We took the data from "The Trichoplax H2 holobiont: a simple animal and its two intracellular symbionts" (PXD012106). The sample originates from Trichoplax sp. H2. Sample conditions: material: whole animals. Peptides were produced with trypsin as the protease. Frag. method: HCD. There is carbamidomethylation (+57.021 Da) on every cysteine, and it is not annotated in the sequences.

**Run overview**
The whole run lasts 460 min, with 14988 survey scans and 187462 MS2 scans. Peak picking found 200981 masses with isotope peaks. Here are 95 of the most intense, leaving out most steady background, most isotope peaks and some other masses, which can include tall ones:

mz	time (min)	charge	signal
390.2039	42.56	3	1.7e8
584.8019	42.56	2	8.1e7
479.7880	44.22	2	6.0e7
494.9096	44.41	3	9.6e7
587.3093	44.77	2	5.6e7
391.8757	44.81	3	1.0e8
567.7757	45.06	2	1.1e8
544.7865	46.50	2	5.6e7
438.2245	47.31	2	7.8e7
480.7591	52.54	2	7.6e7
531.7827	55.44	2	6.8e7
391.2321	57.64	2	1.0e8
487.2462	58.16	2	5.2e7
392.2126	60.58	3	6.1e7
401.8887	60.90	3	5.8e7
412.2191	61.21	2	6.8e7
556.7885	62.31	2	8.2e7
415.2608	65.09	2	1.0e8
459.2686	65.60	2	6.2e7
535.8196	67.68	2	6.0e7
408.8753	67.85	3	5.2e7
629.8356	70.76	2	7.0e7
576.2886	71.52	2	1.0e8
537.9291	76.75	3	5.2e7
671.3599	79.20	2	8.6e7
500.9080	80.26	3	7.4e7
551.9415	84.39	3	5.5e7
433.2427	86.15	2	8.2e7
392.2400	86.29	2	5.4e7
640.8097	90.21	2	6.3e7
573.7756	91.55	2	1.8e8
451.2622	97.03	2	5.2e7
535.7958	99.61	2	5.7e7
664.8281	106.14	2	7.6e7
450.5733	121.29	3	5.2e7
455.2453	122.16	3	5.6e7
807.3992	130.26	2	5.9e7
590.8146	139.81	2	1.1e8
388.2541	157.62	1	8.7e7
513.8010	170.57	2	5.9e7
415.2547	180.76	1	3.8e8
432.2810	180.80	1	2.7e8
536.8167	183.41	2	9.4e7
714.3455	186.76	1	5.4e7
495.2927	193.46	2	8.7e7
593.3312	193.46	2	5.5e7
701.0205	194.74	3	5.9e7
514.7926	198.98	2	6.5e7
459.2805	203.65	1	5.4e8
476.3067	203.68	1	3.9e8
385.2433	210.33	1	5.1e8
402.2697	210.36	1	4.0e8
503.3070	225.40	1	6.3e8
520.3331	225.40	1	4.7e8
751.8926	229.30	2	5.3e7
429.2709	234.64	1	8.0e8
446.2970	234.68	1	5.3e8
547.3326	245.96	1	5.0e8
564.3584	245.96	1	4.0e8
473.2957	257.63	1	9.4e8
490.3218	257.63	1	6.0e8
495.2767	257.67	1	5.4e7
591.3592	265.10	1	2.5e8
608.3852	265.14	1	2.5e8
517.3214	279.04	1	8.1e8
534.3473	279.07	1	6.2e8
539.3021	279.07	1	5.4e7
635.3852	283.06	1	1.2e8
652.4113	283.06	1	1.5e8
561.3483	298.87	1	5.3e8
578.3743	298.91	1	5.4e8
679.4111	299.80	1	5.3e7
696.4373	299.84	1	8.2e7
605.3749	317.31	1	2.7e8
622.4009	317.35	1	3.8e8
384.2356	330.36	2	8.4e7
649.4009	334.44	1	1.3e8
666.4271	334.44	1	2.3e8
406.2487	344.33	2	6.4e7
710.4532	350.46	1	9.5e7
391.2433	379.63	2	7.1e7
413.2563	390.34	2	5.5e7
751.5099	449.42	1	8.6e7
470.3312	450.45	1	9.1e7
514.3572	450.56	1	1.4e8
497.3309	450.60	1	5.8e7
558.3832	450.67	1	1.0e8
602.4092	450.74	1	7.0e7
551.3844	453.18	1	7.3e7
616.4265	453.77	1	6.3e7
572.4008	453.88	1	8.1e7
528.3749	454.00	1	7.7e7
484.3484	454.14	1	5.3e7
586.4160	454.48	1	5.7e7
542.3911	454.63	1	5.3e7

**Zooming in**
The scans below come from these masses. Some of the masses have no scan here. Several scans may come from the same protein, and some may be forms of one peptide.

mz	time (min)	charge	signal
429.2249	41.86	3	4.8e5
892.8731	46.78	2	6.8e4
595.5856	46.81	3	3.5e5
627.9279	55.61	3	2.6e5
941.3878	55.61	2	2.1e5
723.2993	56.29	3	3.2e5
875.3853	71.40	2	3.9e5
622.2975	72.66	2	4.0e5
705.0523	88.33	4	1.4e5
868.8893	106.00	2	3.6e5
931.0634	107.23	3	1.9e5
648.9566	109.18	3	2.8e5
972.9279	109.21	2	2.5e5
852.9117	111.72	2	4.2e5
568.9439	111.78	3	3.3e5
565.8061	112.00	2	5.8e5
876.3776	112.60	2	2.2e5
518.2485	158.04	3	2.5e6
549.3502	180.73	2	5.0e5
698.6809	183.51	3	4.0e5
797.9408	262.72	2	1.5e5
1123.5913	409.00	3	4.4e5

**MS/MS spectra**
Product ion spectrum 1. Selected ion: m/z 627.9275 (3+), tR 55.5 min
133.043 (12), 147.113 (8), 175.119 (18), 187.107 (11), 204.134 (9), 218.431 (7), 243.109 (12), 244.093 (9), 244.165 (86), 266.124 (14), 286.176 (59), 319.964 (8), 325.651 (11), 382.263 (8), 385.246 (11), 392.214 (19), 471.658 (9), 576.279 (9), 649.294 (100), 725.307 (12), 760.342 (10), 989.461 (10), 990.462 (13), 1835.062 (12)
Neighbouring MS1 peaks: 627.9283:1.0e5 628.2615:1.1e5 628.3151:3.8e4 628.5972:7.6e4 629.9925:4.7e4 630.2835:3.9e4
Labelled peaks: 133.043 (imm(C(cam))), 147.113 (y1), 187.107 (y2-NH3), 204.134 (y2), 243.109 (b2), 244.093 (internal DGA), 392.214 (y4), 649.294 (y6)
Best match: NQDGAASVSDCQPCSTGK
Confidence: highly likely

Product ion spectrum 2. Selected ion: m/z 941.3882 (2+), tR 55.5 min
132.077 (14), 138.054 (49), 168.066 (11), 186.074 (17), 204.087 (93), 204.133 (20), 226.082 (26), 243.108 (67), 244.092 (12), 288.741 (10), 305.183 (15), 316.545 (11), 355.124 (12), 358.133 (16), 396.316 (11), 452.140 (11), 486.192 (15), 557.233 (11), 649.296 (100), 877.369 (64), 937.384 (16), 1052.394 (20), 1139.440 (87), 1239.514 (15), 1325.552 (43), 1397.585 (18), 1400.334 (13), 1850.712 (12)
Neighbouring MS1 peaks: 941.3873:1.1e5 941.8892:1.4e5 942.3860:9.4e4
Same neutral mass as scan 1, in a different charge state and at about the same time. The peaks in common include scan 1's b2, y2 and y6.
Labelled peaks: 204.133 (y2), 226.082 (b2-NH3), 243.108 (b2), 244.092 (internal QD), 305.183 (y3), 358.133 (b3), 486.192 (b5), 557.233 (b6), 649.296 (y6), 937.384 (y8), 1052.394 (y9), 1139.440 (y10), 1325.552 (y12)
Best match: NQDGAASVSDCQPCSTGK
Confidence: almost certain

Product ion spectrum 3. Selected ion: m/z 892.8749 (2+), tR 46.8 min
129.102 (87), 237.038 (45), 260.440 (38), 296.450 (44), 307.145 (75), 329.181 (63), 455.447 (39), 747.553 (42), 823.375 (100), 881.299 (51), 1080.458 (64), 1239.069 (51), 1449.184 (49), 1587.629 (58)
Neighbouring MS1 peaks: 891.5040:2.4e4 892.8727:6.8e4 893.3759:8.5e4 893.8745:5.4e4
Labelled peaks: 129.102 (y1-H2O), 307.145 (y2), 329.181 (b3), 823.375 (y7), 1080.458 (y9)
Best match: AKEECSPCPAGQYCK
Confidence: highly likely

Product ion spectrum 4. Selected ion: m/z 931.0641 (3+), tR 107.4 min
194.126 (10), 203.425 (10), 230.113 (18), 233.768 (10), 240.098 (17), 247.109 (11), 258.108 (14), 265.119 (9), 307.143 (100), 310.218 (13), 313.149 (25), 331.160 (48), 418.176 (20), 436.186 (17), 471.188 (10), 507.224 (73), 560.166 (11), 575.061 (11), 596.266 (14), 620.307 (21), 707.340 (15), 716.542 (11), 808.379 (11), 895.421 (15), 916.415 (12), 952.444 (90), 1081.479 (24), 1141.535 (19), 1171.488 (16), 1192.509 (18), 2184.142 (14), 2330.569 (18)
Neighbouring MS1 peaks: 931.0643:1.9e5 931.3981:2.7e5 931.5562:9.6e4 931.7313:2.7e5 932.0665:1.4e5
Labelled peaks: 230.113 (b3), 240.098 (internal EQ-H2O), 247.109 (internal TY-H2O), 258.108 (internal EQ), 265.119 (internal TY), 307.143 (y2), 313.149 (b4-H2O), 331.160 (b4), 418.176 (y3-H2O), 436.186 (y3), 507.224 (y4), 596.266 (y11-H2O²⁺), 620.307 (y5), 707.340 (y6), 808.379 (y7), 895.421 (y8), 952.444 (y9), 1081.479 (y10), 1171.488 (b12-H2O), 1192.509 (y11-NH3)
Best match: TGATPNQCNSGTYTEQEGSTSIAECK
Confidence: highly likely

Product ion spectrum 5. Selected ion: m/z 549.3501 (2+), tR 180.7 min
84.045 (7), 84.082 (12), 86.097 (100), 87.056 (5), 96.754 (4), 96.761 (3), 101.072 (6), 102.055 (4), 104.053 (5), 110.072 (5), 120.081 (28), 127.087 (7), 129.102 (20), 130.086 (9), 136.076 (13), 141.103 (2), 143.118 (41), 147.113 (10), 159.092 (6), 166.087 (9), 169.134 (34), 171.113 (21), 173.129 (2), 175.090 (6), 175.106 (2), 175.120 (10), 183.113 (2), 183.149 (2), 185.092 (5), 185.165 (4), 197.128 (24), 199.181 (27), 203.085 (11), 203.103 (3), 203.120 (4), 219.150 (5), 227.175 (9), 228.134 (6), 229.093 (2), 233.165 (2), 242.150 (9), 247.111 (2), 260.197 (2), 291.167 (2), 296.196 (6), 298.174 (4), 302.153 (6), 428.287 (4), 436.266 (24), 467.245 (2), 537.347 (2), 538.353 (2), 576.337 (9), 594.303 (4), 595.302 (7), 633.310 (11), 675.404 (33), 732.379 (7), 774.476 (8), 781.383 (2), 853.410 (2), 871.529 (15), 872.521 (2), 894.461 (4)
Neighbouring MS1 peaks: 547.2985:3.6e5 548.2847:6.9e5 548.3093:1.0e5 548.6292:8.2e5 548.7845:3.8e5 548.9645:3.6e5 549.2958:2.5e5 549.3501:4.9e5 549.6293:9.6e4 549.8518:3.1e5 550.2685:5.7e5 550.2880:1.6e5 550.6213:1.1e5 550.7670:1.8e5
Labelled peaks: 84.045 (imm(Q-NH3)), 84.082 (imm(K-NH3)), 86.097 (imm(L/I)), 101.072 (imm(Q)), 129.102 (y1-H2O), 130.086 (y1-NH3), 147.113 (y1), 199.181 (a2), 227.175 (b2), 260.197 (y2), 296.196 (internal PVV), 436.266 (y8²⁺), 576.337 (y5), 675.404 (y6), 774.476 (y7), 871.529 (y8)
Best match: LLPVVTSQLK
Confidence: almost certain

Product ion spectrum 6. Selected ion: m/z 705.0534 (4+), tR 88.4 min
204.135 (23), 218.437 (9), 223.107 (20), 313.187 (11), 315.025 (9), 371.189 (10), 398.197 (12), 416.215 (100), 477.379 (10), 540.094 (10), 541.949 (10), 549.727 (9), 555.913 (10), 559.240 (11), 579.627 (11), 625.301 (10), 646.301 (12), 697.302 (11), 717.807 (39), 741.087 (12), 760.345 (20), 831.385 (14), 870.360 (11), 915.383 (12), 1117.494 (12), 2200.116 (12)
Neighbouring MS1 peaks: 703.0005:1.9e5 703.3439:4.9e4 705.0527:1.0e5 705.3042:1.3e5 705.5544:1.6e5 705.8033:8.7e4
Labelled peaks: 204.135 (y2), 398.197 (y4-H2O), 416.215 (y4), 559.240 (b9²⁺), 646.301 (y6), 717.807 (b12²⁺), 760.345 (y7), 831.385 (y8), 870.360 (b14-H2O²⁺), 1117.494 (b9)
Best match: TKHECLSCTPGYYCAGTANTEPDGK
Confidence: highly likely

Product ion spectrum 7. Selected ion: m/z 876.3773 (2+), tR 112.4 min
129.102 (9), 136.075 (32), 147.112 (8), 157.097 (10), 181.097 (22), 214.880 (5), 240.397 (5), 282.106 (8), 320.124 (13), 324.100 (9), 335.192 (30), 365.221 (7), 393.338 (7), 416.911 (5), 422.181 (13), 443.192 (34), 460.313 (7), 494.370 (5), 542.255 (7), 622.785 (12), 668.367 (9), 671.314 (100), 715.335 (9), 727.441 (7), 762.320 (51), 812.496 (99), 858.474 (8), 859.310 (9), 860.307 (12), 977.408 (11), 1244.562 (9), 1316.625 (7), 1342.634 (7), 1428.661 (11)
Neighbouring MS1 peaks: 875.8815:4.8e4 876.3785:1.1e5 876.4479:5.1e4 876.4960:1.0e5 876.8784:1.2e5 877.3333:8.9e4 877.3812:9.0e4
Labelled peaks: 136.075 (imm(Y)), 324.100 (b2), 422.181 (y3), 622.785 (y12²⁺), 671.314 (y13²⁺), 762.320 (y7), 977.408 (y9), 1244.562 (y12), 1428.661 (y14)
Best match: YCSPPGLSQPAGDCSR
Confidence: highly likely

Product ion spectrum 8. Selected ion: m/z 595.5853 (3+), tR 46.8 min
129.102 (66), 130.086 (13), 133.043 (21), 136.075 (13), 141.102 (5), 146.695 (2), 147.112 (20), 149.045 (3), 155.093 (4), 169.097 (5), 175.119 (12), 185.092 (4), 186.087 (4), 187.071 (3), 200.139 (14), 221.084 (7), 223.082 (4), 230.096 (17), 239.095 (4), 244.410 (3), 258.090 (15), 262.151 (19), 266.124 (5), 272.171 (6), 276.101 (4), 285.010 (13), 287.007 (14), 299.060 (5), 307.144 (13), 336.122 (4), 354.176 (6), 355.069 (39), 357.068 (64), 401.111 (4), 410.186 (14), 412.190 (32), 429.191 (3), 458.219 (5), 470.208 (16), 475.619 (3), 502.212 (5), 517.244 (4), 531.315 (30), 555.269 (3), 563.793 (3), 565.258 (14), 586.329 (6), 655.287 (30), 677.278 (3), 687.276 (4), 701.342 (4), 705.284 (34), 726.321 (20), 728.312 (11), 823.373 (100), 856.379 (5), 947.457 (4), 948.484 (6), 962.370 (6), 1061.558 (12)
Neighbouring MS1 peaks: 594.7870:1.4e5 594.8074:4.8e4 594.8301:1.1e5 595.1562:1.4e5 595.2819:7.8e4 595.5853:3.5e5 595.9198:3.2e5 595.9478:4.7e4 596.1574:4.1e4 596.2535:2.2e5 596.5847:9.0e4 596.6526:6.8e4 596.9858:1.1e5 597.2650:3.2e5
Labelled peaks: 129.102 (y1-H2O), 130.086 (y1-NH3), 133.043 (imm(C(cam))), 136.075 (imm(Y)), 147.112 (y1), 200.139 (b2), 307.144 (y2), 354.176 (internal PAGQ), 412.190 (y7²⁺), 458.219 (b4), 470.208 (y3), 655.287 (y5), 687.276 (b6-H2O), 705.284 (b6), 726.321 (y6), 823.373 (y7), 962.370 (b8)
Best match: AKEECSPCPAGQYCK
Confidence: almost certain

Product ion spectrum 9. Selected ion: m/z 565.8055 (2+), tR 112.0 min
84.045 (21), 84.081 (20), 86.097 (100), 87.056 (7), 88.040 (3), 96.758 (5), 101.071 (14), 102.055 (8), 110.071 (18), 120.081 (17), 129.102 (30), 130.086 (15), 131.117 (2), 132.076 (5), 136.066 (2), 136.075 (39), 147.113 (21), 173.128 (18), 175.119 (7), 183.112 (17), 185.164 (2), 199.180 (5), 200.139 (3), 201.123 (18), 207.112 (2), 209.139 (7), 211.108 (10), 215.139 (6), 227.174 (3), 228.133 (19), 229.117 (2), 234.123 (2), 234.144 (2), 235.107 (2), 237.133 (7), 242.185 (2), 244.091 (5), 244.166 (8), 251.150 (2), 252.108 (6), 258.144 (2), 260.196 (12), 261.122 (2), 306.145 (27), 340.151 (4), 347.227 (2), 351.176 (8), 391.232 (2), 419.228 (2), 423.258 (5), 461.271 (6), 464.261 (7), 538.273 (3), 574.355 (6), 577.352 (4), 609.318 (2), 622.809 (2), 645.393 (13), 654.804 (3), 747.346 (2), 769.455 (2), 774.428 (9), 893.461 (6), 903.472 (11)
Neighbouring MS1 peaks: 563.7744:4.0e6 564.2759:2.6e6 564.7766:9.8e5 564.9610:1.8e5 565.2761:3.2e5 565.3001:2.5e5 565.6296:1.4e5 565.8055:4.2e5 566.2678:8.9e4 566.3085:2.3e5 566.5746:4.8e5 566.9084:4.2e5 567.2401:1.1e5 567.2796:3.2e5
Labelled peaks: 84.045 (imm(E-H2O)), 84.081 (imm(K-NH3)), 86.097 (imm(L/I)), 87.056 (imm(N)), 102.055 (imm(E)), 129.102 (y1-H2O), 130.086 (y1-NH3), 147.113 (y1), 200.139 (a2), 211.108 (b2-NH3), 228.133 (b2), 242.185 (y2-H2O), 260.196 (y2), 340.151 (b3-NH3), 347.227 (y3), 461.271 (y4), 574.355 (y5), 645.393 (y6), 774.428 (y7), 903.472 (y8)
Best match: LNEEAINSLK
Confidence: almost certain

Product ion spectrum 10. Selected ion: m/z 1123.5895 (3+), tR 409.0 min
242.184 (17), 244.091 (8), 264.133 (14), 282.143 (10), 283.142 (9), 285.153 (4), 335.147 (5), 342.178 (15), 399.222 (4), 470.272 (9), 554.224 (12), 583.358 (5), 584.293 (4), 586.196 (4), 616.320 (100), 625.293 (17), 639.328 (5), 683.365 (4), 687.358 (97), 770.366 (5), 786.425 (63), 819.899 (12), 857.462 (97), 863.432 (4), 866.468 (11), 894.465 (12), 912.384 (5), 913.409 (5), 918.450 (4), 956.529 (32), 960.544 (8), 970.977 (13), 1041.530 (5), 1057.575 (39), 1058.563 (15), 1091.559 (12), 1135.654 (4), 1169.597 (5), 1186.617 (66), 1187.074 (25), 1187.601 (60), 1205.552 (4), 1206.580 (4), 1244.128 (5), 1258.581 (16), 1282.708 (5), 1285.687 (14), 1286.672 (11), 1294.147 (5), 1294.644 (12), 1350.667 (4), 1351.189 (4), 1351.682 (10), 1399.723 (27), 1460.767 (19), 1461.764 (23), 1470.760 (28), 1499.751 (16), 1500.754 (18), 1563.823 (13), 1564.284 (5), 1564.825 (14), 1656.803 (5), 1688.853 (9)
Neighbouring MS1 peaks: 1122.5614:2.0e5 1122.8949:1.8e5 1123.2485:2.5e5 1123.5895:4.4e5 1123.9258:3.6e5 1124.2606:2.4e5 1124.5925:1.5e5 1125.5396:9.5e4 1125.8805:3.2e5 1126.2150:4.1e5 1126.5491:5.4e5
Labelled peaks: no ion series assigned
Best match: unidentified

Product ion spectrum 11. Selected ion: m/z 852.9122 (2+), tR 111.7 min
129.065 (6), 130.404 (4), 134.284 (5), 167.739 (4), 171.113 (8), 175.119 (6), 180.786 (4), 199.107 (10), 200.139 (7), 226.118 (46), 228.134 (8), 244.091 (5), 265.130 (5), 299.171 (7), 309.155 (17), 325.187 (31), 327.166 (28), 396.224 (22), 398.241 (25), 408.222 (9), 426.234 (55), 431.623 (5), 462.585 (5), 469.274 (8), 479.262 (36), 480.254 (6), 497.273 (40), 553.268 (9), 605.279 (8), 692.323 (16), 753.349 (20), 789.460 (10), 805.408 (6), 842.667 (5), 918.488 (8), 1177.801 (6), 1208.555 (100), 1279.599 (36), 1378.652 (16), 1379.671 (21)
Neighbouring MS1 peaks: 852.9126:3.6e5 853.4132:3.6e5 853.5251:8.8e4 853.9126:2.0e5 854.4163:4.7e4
Labelled peaks: 171.113 (a2), 175.119 (y1), 199.107 (b2), 200.139 (internal QV-CO), 226.118 (internal PQ), 228.134 (internal QV), 299.171 (a3), 309.155 (b3-H2O), 325.187 (internal PQV), 327.166 (b3), 396.224 (internal PQVA), 398.241 (a4), 408.222 (b4-H2O), 426.234 (b4), 469.274 (a5), 479.262 (b5-H2O), 497.273 (b5), 553.268 (y4), 753.349 (y6), 1208.555 (y11), 1279.599 (y12), 1378.652 (y13)
Best match: TPQVAPAATDAESYQR
Confidence: highly likely

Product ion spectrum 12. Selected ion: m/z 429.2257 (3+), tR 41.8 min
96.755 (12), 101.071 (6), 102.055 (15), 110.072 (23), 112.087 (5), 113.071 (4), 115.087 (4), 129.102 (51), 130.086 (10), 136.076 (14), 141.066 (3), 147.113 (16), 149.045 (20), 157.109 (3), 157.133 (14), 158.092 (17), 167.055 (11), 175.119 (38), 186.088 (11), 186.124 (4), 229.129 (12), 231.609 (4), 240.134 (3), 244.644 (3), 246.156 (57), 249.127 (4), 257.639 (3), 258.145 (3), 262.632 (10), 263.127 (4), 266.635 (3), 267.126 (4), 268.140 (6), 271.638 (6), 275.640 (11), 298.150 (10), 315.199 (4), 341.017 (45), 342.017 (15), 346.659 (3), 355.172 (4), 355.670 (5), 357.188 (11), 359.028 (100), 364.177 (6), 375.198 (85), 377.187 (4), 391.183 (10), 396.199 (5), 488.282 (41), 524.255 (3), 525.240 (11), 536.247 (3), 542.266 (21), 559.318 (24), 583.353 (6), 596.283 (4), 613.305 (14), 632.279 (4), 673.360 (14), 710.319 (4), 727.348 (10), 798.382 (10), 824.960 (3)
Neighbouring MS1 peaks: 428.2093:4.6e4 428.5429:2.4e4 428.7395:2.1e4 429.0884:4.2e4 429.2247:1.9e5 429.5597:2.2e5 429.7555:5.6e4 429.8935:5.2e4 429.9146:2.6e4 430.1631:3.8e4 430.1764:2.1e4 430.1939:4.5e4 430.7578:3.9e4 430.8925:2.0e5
Labelled peaks: 101.071 (a1), 102.055 (imm(E)), 112.087 (imm(R-NH3)), 157.109 (y1-H2O), 158.092 (y1-NH3), 175.119 (y1), 186.088 (internal AN), 229.129 (y2-NH3), 244.644 (y4²⁺), 246.156 (y2), 262.632 (b4-H2O²⁺), 263.127 (b4-NH3²⁺), 268.140 (b2-NH3), 271.638 (b4²⁺), 298.150 (b5-H2O²⁺), 355.172 (b6-H2O²⁺), 357.188 (y3-H2O), 364.177 (b6²⁺), 375.198 (y3), 391.183 (b7-NH3²⁺), 396.199 (b3-NH3), 488.282 (y4), 524.255 (b4-H2O), 525.240 (b4-NH3), 542.266 (b4), 559.318 (y5), 596.283 (b5-NH3), 613.305 (b5), 673.360 (y6), 710.319 (b6-NH3), 727.348 (b6), 798.382 (b7)
Best match: QRQEANALEAR
Confidence: almost certain

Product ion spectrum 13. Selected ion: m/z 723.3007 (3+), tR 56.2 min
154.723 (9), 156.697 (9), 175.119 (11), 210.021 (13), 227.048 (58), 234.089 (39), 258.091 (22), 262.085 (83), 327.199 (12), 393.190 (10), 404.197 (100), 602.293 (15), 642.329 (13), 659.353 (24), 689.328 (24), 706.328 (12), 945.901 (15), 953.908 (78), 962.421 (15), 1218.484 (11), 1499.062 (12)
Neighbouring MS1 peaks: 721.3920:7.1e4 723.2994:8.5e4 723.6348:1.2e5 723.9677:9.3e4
Labelled peaks: 234.089 (a2), 258.091 (internal CP), 262.085 (b2), 393.190 (internal PTGH), 404.197 (y3), 602.293 (y5), 689.328 (y6), 953.908 (y17²⁺), 962.421 (y9)
Best match: TCPTGHYCTQGTDSPTPCK
Confidence: highly likely

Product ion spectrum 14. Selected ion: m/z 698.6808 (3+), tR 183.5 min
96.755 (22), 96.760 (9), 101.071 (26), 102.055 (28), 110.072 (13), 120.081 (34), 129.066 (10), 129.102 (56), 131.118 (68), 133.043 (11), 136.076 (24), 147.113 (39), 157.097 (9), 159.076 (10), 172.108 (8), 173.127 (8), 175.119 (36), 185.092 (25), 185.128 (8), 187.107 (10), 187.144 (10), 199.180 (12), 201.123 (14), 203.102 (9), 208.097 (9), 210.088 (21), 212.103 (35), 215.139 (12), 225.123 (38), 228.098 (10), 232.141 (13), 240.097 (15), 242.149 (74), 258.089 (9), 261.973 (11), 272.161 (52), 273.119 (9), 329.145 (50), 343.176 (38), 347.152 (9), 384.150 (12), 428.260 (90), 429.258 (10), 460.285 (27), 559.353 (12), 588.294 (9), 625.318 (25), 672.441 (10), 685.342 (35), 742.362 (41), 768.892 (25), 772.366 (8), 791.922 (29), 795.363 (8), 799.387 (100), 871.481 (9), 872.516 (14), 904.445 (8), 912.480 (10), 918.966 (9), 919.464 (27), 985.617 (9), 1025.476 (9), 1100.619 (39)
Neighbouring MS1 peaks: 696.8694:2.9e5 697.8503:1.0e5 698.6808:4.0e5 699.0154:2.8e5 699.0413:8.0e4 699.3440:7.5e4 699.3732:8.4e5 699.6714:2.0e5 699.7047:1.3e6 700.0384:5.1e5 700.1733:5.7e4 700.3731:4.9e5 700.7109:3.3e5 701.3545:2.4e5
Labelled peaks: 102.055 (imm(E)), 133.043 (imm(C(cam))), 175.119 (y1), 212.103 (internal GGP), 228.098 (b3-H2O), 232.141 (y2), 329.145 (b4-H2O), 343.176 (y6²⁺), 347.152 (b4), 428.260 (y4), 588.294 (y5), 625.318 (internal PPTVTE), 685.342 (y6), 742.362 (y7), 768.892 (y15²⁺), 799.387 (y8), 912.480 (y9)
Best match: GSTTPNPPTVTEIGGPCPVGR
Confidence: almost certain

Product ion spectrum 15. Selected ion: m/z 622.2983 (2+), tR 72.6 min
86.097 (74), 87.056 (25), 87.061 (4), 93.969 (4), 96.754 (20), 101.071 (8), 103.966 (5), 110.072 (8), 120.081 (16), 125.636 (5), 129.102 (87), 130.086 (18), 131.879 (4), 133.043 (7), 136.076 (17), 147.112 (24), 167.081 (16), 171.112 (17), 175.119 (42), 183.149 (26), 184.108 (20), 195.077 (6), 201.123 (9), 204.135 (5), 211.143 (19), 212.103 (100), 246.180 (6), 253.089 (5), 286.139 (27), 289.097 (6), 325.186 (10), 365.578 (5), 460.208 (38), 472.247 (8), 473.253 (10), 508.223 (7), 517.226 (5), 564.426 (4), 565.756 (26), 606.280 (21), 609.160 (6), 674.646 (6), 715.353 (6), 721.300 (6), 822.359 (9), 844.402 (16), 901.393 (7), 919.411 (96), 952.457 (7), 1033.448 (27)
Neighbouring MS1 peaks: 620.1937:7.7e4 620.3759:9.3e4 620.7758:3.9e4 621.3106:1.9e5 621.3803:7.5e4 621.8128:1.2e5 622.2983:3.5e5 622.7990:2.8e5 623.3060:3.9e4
Labelled peaks: 86.097 (imm(L/I)), 87.056 (imm(N)), 175.119 (y1), 183.149 (a2), 184.108 (internal PN-CO), 211.143 (b2), 212.103 (internal PN), 325.186 (b3), 460.208 (y9²⁺), 508.223 (y10-H2O²⁺), 517.226 (y10²⁺), 565.756 (y11²⁺), 606.280 (y6), 721.300 (y7), 822.359 (y8), 901.393 (y9-H2O), 919.411 (y9), 1033.448 (y10)
Best match: IPNPTDGTTGDR
Confidence: almost certain

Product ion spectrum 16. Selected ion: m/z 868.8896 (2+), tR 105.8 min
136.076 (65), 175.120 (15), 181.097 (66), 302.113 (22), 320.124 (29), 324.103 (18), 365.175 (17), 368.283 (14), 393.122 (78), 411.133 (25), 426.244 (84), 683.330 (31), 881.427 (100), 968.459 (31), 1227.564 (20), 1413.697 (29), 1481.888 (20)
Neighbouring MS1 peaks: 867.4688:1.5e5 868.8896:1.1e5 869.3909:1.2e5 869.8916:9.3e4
Labelled peaks: 136.076 (imm(Y)), 175.120 (y1), 324.103 (b2), 393.122 (b3-H2O), 411.133 (b3), 426.244 (y4), 683.330 (y6), 881.427 (y8), 968.459 (y9), 1227.564 (y12), 1413.697 (y14)
Best match: YCSVGTTSPTPCPPGR
Confidence: almost certain

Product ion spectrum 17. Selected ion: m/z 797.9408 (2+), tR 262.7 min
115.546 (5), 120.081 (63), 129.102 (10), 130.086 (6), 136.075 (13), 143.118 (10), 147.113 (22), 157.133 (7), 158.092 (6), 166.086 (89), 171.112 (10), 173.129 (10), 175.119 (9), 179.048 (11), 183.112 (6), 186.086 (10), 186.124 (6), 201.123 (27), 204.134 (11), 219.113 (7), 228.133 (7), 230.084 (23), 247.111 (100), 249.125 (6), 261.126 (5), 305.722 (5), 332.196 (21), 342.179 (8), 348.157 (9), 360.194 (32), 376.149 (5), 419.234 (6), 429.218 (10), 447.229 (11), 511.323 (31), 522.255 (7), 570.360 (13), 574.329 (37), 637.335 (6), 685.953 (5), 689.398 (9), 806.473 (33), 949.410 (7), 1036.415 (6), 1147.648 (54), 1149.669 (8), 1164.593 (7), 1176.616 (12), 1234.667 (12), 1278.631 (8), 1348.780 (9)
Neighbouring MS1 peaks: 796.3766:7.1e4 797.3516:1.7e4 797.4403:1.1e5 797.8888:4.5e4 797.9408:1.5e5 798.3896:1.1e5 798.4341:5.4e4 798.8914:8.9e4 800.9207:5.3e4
Labelled peaks: no ion series assigned
Best match: no confident match

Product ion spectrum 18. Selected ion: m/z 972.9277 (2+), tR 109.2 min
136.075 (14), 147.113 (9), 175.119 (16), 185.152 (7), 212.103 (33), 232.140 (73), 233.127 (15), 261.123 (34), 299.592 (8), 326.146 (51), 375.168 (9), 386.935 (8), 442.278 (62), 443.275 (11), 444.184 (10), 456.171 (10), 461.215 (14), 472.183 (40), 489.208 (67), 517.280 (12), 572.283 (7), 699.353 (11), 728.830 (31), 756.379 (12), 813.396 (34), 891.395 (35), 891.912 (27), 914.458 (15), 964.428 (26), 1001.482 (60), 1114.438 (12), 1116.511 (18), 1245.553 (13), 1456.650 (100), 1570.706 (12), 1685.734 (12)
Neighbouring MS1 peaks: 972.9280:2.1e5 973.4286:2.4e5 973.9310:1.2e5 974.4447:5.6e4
Labelled peaks: 136.075 (imm(Y)), 175.119 (y1), 212.103 (internal PN), 232.140 (y2), 233.127 (a2), 261.123 (b2), 326.146 (internal PNN), 375.168 (b3), 442.278 (y4), 456.171 (internal PNED), 461.215 (a4), 472.183 (b4-NH3), 489.208 (b4), 699.353 (y6), 728.830 (y14²⁺), 756.379 (y7), 813.396 (y8), 891.395 (y17²⁺), 914.458 (y9), 964.428 (parent-NH3²⁺), 1001.482 (y10), 1114.438 (b10-H2O), 1116.511 (y11), 1245.553 (y12), 1456.650 (y14), 1570.706 (y15)
Best match: YPNNPNEDSTGGPCPIGR
Confidence: almost certain

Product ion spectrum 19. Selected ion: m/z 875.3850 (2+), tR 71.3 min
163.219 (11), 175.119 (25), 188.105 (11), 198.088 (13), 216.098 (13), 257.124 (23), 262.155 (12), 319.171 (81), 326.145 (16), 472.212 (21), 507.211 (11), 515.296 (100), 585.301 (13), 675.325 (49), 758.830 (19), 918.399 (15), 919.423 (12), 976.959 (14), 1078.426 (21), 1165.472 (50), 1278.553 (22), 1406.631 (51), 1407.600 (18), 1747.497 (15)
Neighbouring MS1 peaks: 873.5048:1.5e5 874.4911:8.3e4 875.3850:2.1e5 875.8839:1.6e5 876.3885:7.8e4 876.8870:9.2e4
Labelled peaks: 175.119 (y1), 188.105 (a2), 198.088 (b2-H2O), 216.098 (b2), 257.124 (internal QQ), 262.155 (y2), 319.171 (y3), 326.145 (b3-H2O), 472.212 (b4), 515.296 (y5), 585.301 (b5), 675.325 (y6), 758.830 (y13-H2O²⁺), 918.399 (y8), 1078.426 (y9), 1165.472 (y10), 1278.553 (y11), 1406.631 (y12)
Best match: NTQQLSCNECPVGSR
Confidence: almost certain

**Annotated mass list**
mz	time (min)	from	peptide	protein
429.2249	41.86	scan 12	QRQEANALEAR	Uncharacterized protein (B3RTL5)
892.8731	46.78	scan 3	AKEECSPCPAGQYCK	Uncharacterized protein (B3RTL5)
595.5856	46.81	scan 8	AKEECSPCPAGQYCK	Uncharacterized protein (B3RTL5)
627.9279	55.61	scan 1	NQDGAASVSDCQPCSTGK	Uncharacterized protein (B3RTL5)
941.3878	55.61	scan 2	NQDGAASVSDCQPCSTGK	Uncharacterized protein (B3RTL5)
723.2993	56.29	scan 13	TCPTGHYCTQGTDSPTPCK	Uncharacterized protein (B3RTL5)
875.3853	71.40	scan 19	NTQQLSCNECPVGSR	Uncharacterized protein (B3RTL5)
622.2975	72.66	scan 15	IPNPTDGTTGDR	Uncharacterized protein (B3RTL5)
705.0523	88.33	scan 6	TKHECLSCTPGYYCAGTANTEPDGK	Uncharacterized protein (B3RTL5)
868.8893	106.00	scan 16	YCSVGTTSPTPCPPGR	Uncharacterized protein (B3RTL5)
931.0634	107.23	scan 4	TGATPNQCNSGTYTEQEGSTSIAECK	Uncharacterized protein (B3RTL5)
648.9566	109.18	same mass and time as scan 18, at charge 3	YPNNPNEDSTGGPCPIGR	Uncharacterized protein (B3RTL5)
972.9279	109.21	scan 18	YPNNPNEDSTGGPCPIGR	Uncharacterized protein (B3RTL5)
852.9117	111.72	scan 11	TPQVAPAATDAESYQR	Uncharacterized protein (B3RTL5)
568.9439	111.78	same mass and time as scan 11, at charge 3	TPQVAPAATDAESYQR	Uncharacterized protein (B3RTL5)
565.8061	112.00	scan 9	LNEEAINSLK	Uncharacterized protein (B3RTL5)
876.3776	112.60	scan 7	YCSPPGLSQPAGDCSR	Uncharacterized protein (B3RTL5)
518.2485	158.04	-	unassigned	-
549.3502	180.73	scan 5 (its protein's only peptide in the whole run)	LLPVVTSQLK	Peroxisomal biogenesis factor 3 (B3S271) (rests on one peptide)
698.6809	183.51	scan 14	GSTTPNPPTVTEIGGPCPVGR	Uncharacterized protein (B3RTL5)
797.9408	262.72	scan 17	unassigned	-
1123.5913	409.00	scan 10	unassigned	-

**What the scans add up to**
- Scans 1, 2, 3, 4, 6, 7, 8, 9, 11, 12, 13, 14, 15, 16, 18 and 19: 14 peptides of Uncharacterized protein (TRIADDRAFT_55968, B3RTL5, Trichoplax adhaerens). These scans cover residues 553-567, 1384-1428, 1773-1788, 2402-2422, 2609-2620, 3100-3117, 4183-4207, 4970-4984, 5094-5111, 5155-5170, 6557-6567, 6583-6592 and 7584-7599 of its 7710 residues.